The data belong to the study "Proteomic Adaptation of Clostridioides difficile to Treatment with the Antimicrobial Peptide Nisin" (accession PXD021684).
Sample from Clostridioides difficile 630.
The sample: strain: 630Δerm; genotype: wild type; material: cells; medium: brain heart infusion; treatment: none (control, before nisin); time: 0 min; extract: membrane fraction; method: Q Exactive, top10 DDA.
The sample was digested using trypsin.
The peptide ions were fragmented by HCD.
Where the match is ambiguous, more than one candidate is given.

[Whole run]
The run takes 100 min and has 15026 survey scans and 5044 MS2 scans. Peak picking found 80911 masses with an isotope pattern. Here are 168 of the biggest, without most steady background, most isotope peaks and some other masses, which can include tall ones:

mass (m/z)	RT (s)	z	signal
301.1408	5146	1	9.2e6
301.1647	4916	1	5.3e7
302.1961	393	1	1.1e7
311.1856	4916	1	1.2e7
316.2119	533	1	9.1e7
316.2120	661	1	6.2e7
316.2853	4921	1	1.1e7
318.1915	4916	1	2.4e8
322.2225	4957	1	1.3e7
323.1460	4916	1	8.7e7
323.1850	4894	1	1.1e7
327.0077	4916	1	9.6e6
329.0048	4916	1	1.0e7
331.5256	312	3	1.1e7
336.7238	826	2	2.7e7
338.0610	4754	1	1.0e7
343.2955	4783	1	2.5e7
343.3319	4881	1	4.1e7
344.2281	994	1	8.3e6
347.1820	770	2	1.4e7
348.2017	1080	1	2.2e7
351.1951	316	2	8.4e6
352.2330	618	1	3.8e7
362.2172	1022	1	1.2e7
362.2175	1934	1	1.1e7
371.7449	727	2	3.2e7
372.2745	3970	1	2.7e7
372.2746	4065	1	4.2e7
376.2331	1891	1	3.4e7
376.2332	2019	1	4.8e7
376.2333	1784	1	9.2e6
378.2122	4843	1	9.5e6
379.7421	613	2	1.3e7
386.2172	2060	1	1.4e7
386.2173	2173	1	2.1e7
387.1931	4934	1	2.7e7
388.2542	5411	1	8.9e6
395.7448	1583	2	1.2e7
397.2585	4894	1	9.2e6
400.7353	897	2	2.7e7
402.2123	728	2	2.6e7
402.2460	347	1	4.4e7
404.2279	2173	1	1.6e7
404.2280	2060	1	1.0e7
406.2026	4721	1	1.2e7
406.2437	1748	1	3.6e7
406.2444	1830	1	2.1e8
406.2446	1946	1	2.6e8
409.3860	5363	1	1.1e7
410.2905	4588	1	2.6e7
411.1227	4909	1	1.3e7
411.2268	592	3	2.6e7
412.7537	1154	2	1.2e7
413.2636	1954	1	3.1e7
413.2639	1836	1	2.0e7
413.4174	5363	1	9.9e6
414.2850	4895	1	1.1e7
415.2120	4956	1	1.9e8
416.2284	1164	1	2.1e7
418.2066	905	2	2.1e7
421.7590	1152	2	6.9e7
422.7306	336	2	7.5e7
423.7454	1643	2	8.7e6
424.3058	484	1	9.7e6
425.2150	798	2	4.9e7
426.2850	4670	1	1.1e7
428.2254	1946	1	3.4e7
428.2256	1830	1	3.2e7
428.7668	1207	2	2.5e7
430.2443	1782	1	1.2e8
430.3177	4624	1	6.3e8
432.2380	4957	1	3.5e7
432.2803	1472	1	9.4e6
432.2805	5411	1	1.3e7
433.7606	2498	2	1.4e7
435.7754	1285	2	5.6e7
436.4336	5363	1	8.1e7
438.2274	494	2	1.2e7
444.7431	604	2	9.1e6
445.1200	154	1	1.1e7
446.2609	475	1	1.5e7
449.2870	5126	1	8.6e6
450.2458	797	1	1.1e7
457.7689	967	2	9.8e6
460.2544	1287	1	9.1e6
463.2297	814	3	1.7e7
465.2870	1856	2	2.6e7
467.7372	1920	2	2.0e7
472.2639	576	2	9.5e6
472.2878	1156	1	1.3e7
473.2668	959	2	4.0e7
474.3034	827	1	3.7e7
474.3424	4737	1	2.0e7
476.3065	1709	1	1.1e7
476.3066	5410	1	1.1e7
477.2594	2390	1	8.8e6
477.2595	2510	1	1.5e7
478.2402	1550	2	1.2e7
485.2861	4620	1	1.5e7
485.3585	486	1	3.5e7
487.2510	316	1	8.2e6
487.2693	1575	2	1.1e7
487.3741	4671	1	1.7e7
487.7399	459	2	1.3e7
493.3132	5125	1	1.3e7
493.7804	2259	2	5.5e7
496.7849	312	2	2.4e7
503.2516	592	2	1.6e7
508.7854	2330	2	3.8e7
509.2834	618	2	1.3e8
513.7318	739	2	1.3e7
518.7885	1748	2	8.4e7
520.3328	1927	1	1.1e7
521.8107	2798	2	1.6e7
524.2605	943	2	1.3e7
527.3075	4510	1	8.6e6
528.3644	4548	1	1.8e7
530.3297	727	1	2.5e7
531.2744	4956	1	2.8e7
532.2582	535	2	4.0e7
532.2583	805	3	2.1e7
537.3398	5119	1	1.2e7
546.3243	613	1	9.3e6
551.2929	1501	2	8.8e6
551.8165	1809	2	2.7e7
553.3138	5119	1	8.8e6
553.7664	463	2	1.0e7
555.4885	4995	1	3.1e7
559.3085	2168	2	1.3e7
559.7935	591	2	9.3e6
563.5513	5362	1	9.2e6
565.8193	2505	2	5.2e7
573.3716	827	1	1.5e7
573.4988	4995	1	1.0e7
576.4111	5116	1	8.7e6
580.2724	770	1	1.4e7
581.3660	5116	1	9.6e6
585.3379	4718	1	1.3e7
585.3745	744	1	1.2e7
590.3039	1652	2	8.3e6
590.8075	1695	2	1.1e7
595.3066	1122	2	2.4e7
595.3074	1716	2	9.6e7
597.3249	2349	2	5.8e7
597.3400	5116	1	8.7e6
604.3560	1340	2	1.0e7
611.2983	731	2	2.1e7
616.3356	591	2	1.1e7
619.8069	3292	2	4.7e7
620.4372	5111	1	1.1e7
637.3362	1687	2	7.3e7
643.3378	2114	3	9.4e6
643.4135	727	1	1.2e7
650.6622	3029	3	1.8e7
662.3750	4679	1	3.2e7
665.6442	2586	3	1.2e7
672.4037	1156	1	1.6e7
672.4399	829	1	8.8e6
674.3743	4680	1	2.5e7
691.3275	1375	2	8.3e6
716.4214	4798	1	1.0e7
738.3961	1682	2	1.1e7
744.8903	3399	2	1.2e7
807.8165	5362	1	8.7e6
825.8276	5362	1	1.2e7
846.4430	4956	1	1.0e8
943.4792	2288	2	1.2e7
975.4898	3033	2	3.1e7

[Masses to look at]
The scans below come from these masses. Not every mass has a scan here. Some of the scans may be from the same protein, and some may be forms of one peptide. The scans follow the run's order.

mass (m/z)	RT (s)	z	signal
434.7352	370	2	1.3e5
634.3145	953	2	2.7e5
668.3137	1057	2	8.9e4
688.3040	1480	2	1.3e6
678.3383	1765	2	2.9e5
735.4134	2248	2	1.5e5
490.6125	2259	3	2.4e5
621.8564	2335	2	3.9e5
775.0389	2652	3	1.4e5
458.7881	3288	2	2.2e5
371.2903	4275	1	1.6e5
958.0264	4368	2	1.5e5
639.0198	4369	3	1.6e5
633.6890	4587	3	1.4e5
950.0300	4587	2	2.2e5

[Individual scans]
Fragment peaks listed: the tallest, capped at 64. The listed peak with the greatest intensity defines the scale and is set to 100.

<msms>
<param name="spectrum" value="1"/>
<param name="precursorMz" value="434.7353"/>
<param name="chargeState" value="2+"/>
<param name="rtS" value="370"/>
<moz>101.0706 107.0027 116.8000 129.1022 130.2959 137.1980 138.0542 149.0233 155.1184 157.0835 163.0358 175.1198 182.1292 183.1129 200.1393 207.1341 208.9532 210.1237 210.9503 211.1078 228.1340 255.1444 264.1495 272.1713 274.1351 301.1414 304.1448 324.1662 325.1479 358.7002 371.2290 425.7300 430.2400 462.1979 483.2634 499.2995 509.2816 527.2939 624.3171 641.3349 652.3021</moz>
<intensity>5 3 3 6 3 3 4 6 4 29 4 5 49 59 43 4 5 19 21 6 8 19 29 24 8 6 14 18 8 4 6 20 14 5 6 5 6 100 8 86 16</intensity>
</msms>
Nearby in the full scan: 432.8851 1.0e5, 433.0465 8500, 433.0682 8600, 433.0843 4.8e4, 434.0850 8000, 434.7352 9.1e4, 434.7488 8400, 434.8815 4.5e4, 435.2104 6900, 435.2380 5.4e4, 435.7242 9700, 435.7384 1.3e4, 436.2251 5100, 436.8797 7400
Ion assignments: 101.0706 is a1, 175.1198 is y1, 200.1393 is a2, 210.1237 is b2-H2O, 211.1078 is b2-NH3, 228.1340 is b2, 255.1444 is y2-NH3, 264.1495 is y5++, 272.1713 is y2, 324.1662 is b3-H2O, 325.1479 is b3-NH3, 425.7300 is p-H2O++, 430.2400 is y4, 509.2816 is y5-H2O, 527.2939 is y5, 641.3349 is y6
Peptide matches:
1) QVNPGTPR [almost certain]
From: ABC-type transport system, permease Tn1549-like,CTn5-Orf35 (vexP3, Q187I7)

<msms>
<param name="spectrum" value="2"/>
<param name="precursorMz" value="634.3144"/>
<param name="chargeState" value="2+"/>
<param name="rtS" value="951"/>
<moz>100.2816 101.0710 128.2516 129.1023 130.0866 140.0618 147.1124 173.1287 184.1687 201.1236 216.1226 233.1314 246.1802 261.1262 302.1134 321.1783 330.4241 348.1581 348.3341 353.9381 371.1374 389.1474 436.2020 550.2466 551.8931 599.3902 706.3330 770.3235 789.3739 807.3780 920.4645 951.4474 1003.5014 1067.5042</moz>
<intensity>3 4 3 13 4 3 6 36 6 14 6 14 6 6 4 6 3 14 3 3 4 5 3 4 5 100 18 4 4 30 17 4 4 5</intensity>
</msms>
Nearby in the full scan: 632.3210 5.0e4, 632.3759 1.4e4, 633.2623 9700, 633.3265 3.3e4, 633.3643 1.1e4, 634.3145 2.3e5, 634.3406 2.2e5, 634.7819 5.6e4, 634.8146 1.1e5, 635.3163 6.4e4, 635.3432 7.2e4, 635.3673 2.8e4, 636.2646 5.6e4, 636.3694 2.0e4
Ion assignments: 129.1023 is y1-H2O, 130.0866 is y1-NH3, 147.1124 is y1, 173.1287 is a2, 201.1236 is b2, 233.1314 is int. M[Oxidation]L-CO, 261.1262 is int. M[Oxidation]L, 321.1783 is y3, 348.1581 is b3, 436.2020 is y4, 550.2466 is y5, 706.3330 is y7, 789.3739 is y8-H2O, 807.3780 is y8, 920.4645 is y9, 1003.5014 is y10-CH4SO, 1067.5042 is y10
Peptide matches:
1) TVM[Oxidation]LTGVNDSSK [almost certain]
From: ABC-type transport system, permease Tn1549-like,CTn5-Orf35 (vexP3, Q187I7)

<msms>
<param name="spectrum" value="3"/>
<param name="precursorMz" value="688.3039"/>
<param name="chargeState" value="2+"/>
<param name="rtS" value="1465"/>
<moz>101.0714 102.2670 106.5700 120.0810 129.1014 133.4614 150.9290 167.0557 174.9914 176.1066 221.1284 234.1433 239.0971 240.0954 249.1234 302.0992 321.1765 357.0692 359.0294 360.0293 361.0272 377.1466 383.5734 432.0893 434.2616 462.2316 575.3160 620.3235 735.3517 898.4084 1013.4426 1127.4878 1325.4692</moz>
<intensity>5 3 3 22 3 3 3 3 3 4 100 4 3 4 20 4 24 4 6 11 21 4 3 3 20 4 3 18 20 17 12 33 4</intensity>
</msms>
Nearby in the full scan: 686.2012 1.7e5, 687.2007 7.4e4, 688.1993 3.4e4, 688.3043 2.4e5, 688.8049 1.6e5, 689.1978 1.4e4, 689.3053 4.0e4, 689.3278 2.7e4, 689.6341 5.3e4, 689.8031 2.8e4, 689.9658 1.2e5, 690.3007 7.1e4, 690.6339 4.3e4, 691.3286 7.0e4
Ion assignments: 120.0810 is immonium F, 129.1014 is y1-H2O, 221.1284 is a2, 234.1433 is y2, 249.1234 is b2, 302.0992 is int. DGE, 321.1765 is y3, 377.1466 is int. FND, 434.2616 is y4, 620.3235 is y6, 735.3517 is y7, 898.4084 is y8, 1013.4426 is y9, 1127.4878 is y10
Peptide matches:
1) TFNDYDGEISSK [almost certain]
From: Na(+)/H(+) antiporter (CD630_36160, Q181L8)

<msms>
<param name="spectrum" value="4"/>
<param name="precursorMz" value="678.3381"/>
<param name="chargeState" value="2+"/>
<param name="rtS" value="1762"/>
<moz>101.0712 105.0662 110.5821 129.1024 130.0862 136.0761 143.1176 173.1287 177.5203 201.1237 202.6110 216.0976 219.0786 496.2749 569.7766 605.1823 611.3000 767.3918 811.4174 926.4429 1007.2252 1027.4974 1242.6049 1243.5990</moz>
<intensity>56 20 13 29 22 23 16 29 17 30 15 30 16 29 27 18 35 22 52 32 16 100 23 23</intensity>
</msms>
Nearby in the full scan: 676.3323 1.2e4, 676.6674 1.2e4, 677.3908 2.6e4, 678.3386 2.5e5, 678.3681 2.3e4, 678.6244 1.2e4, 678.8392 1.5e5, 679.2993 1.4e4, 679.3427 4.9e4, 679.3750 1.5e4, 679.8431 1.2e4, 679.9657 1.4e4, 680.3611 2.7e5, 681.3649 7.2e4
Ion assignments: 101.0712 is immonium Q, 129.1024 is y1-H2O, 130.0862 is y1-NH3, 136.0761 is immonium Y, 173.1287 is a2, 201.1237 is b2, 216.0976 is int. SQ, 496.2749 is y4, 611.3000 is y5, 811.4174 is y7, 926.4429 is y8, 1027.4974 is y9
Peptide matches:
1) ISQTDSIDSYVK [almost certain]
From: ABC-type transport system, permease Tn1549-like,CTn5-Orf35 (vexP3, Q187I7)

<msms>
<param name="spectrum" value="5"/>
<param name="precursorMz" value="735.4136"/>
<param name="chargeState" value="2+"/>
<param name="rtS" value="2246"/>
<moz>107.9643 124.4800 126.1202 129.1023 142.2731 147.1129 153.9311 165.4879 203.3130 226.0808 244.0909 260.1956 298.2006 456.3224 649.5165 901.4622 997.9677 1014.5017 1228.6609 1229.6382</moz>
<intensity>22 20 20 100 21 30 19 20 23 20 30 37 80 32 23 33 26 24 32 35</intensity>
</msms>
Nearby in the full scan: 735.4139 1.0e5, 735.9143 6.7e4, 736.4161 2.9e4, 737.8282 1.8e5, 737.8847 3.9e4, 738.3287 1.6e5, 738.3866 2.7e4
Ion assignments: 129.1023 is y1-H2O, 147.1129 is y1, 260.1956 is y2, 456.3224 is y4, 901.4622 is y8, 1014.5017 is b9, 1228.6609 is y11
Peptide matches:
1) KLDLVDDNTPVLK [highly likely]
From: Na(+)/H(+) antiporter (CD630_36160, Q181L8)

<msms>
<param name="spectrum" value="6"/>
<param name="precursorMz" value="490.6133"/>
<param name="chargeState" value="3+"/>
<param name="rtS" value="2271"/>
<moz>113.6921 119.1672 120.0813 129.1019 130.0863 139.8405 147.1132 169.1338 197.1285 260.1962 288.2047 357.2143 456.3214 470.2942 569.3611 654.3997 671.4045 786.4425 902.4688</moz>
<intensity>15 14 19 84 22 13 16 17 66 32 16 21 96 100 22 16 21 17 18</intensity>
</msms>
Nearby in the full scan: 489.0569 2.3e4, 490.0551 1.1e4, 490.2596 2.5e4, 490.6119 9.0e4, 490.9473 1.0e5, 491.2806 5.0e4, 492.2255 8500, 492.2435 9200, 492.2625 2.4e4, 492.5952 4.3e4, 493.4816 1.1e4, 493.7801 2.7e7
The same neutral mass as scan 5, at another charge and at about the same time. Shared peaks include that scan's y1, y2 and y4.
Ion assignments: 129.1019 is y1-H2O, 130.0863 is y1-NH3, 147.1132 is y1, 169.1338 is int. PV-CO, 197.1285 is int. PV, 260.1962 is y2, 357.2143 is b3, 456.3214 is y4, 470.2942 is b4, 569.3611 is b5, 671.4045 is y6, 786.4425 is y7
Peptide matches:
1) KLDLVDDNTPVLK [almost certain]
From: Na(+)/H(+) antiporter (CD630_36160, Q181L8)

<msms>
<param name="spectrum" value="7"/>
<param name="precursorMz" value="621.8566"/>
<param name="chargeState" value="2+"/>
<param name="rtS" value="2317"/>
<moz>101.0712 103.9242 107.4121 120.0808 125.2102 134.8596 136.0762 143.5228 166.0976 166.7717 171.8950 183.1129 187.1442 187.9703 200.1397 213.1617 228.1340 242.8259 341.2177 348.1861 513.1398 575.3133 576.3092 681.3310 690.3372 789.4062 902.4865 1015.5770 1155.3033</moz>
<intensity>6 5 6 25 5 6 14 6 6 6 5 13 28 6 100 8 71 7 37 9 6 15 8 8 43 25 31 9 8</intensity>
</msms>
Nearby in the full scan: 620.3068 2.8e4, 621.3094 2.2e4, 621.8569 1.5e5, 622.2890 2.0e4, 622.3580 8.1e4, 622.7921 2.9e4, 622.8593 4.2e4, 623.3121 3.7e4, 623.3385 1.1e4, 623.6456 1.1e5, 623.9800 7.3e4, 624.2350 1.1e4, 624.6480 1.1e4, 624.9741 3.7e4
Ion assignments: 101.0712 is immonium Q, 200.1397 is a2, 228.1340 is b2, 341.2177 is b3, 902.4865 is y9, 1015.5770 is y10
Peptide matches:
1) INLSITAGQTPK [less likely]
From: Glucosamine-6-phosphate deaminase (nagB_2, A0A9X8RHV1), if the peptide is right

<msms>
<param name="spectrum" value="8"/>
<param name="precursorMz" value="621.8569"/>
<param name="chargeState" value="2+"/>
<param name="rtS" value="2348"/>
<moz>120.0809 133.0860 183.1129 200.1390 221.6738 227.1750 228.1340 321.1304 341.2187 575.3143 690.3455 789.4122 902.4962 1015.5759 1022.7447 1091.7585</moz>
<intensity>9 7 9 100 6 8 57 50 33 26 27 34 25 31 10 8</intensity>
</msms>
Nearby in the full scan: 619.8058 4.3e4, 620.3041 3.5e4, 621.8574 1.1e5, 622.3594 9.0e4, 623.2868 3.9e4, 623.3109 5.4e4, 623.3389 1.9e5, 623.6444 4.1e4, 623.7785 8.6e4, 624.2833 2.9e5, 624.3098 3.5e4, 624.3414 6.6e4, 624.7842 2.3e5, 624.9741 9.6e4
Ion assignments: 200.1390 is a2, 228.1340 is b2, 341.2187 is b3, 902.4962 is y9, 1015.5759 is y10
Peptide matches:
1) INLSITAGQTPK [about even]
From: Glucosamine-6-phosphate deaminase (nagB_2, A0A9X8RHV1), if the peptide is right

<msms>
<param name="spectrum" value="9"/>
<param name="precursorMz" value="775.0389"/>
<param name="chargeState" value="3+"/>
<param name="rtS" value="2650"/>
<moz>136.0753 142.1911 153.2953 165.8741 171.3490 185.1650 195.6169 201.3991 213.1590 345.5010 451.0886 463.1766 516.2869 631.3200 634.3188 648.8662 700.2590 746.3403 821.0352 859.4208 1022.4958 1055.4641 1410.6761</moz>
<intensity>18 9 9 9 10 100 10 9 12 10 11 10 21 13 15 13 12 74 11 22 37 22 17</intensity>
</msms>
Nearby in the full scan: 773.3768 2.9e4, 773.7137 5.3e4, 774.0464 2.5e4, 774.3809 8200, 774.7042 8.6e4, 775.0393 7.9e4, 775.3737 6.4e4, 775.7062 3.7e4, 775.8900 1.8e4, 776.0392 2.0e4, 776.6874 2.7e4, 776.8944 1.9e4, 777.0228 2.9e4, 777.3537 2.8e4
Ion assignments: -
Peptide matches: unidentified

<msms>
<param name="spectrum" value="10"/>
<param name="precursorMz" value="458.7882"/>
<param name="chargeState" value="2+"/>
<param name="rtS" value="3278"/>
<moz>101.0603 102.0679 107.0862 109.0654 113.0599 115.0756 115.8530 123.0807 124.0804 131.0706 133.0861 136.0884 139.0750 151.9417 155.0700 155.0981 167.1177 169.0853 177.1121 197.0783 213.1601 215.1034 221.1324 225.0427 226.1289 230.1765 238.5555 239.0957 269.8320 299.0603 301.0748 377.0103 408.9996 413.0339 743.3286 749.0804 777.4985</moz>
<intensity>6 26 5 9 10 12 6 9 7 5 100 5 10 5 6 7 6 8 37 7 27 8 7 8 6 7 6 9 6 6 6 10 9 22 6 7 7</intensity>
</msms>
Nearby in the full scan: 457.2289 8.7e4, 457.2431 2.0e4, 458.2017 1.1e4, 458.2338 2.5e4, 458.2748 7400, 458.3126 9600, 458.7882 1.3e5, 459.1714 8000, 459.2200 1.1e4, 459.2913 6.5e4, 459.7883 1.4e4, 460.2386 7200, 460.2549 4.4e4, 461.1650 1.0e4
Ion assignments: -
Peptide matches: no reliable match

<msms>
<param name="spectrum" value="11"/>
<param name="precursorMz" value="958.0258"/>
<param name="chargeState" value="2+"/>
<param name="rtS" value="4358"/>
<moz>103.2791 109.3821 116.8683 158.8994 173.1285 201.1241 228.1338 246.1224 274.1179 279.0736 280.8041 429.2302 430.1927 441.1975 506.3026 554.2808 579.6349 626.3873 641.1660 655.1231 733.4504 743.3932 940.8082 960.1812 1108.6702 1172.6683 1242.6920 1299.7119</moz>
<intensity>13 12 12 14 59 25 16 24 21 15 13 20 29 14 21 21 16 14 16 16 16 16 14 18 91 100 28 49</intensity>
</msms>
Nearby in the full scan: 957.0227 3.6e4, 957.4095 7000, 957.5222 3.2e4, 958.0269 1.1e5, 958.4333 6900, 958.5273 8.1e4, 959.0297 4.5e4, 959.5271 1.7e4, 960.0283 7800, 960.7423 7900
Ion assignments: 173.1285 is a2, 201.1241 is b2, 429.2302 is b4, 430.1927 is int. IDSN, 441.1975 is int. IPDD, 506.3026 is y4, 554.2808 is int. PDDIL, 743.3932 is b7, 1108.6702 is y10-CH4SO, 1172.6683 is y10
Peptide matches:
1) SIIDSNIPDDILIVM[Oxidation]IK [highly likely]
From: Na(+)/H(+) antiporter (CD630_36160, Q181L8)

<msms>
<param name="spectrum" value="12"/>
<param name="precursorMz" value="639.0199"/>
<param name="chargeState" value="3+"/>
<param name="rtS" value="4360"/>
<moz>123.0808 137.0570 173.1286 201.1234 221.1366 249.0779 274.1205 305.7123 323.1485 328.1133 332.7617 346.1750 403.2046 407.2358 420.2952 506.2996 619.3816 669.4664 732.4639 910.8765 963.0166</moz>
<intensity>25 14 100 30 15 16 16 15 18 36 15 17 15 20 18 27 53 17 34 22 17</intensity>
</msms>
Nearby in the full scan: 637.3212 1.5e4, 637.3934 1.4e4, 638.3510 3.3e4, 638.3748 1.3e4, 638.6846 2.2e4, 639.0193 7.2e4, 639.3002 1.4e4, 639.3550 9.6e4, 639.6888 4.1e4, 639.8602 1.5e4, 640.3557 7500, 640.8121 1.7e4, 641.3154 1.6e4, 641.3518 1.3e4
Ion assignments: 173.1286 is a2, 201.1234 is b2, 328.1133 is int. PDD, 407.2358 is y3, 506.2996 is y4, 619.3816 is y5, 732.4639 is y6
Peptide matches:
1) SIIDSNIPDDILIVM[Oxidation]IK [highly likely]
From: Na(+)/H(+) antiporter (CD630_36160, Q181L8)

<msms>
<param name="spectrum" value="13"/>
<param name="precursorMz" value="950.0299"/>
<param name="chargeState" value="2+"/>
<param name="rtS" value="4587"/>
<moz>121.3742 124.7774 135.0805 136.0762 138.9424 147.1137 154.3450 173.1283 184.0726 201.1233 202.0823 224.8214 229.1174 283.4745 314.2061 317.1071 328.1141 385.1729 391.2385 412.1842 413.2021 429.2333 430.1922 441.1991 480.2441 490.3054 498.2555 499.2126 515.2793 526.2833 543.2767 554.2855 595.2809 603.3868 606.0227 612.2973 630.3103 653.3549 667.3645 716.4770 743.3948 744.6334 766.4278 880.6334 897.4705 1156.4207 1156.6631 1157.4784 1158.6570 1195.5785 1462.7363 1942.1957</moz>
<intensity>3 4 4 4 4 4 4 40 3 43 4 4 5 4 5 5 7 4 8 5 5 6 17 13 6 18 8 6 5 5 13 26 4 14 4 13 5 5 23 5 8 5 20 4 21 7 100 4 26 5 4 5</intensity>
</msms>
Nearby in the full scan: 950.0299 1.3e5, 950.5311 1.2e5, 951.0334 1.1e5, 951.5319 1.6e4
Relative to scan 11, the neutral mass is about 15.99 Da lighter. Recurring here: that scan's b2, b4 and b7. Moved by the same mass: that scan's y4 to 490.3054, y10 to 1156.6631.
Ion assignments: 147.1137 is y1, 173.1283 is a2, 184.0726 is int. SN-H2O, 201.1233 is b2, 202.0823 is int. SN, 229.1174 is int. ID, 314.2061 is b3, 317.1071 is int. DSN, 328.1141 is int. PDD, 391.2385 is y3, 429.2333 is b4, 430.1922 is int. IDSN, 441.1991 is int. IPDD, 490.3054 is y4, 498.2555 is b5-H2O, 554.2855 is int. PDDIL, 603.3868 is y5, 612.2973 is b6-H2O, 630.3103 is b6, 667.3645 is int. PDDILI, 716.4770 is y6, 743.3948 is b7, 1156.6631 is y10
Peptide matches:
1) SIIDSNIPDDILIVMIK [almost certain]
From: Na(+)/H(+) antiporter (CD630_36160, Q181L8)

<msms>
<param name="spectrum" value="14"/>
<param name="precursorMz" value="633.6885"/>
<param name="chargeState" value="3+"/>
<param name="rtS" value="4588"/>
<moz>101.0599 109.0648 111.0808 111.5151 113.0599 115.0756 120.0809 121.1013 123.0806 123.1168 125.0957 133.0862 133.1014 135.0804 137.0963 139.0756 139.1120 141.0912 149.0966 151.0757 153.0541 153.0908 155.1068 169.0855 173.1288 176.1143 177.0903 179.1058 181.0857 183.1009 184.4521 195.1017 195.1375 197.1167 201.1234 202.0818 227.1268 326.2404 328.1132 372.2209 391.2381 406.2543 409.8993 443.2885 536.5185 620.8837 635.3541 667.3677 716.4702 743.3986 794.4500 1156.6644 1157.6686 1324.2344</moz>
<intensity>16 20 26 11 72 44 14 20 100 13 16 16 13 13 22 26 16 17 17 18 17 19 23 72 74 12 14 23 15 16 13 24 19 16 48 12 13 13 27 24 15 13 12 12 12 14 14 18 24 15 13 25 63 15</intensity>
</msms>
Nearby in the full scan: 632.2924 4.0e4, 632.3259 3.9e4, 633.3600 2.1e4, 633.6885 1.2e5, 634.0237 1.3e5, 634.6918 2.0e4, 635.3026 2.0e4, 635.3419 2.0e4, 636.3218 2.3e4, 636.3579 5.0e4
The same neutral mass as scan 13, in a different charge state and at about the same time. Shared peaks include that scan's b2, b7, y3, y6 and y10.
Ion assignments: 173.1288 is a2, 201.1234 is b2, 391.2381 is y3, 716.4702 is y6, 743.3986 is b7, 1156.6644 is y10
Peptide matches:
1) SIIDSNIPDDILIVMIK [highly likely]
From: Na(+)/H(+) antiporter (CD630_36160, Q181L8)

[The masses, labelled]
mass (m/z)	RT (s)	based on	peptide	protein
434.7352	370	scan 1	QVNPGTPR	vexP3
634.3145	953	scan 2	TVM[Oxidation]LTGVNDSSK	vexP3
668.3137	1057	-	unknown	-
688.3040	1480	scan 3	TFNDYDGEISSK	Na(+)/H(+) antiporter (Q181L8)
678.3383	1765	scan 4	ISQTDSIDSYVK	vexP3
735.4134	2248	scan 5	KLDLVDDNTPVLK	Na(+)/H(+) antiporter (Q181L8)
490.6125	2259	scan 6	KLDLVDDNTPVLK	Na(+)/H(+) antiporter (Q181L8)
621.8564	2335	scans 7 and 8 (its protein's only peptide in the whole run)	INLSITAGQTPK (uncertain)	Glucosamine-6-phosphate deaminase (A0A9X8RHV1), if the peptide is right (rests on one peptide)
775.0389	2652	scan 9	unknown	-
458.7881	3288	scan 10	unknown	-
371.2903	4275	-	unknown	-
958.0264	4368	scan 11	SIIDSNIPDDILIVM[Oxidation]IK	Na(+)/H(+) antiporter (Q181L8)
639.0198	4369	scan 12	SIIDSNIPDDILIVM[Oxidation]IK	Na(+)/H(+) antiporter (Q181L8)
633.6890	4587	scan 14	SIIDSNIPDDILIVMIK	Na(+)/H(+) antiporter (Q181L8)
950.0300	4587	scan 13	SIIDSNIPDDILIVMIK	Na(+)/H(+) antiporter (Q181L8)

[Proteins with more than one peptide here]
- Scans 1, 2 and 4: 3 peptides of ABC-type transport system, permease Tn1549-like,CTn5-Orf35 (vexP3, Q187I7). These scans cover residues 62-69, 82-93 and 127-138 of its 458 residues.
- Scans 3, 5, 6, 11, 12, 13 and 14: 3 peptides of Na(+)/H(+) antiporter (CD630_36160, Q181L8). These scans cover residues 383-407 and 423-439 of its 472 residues.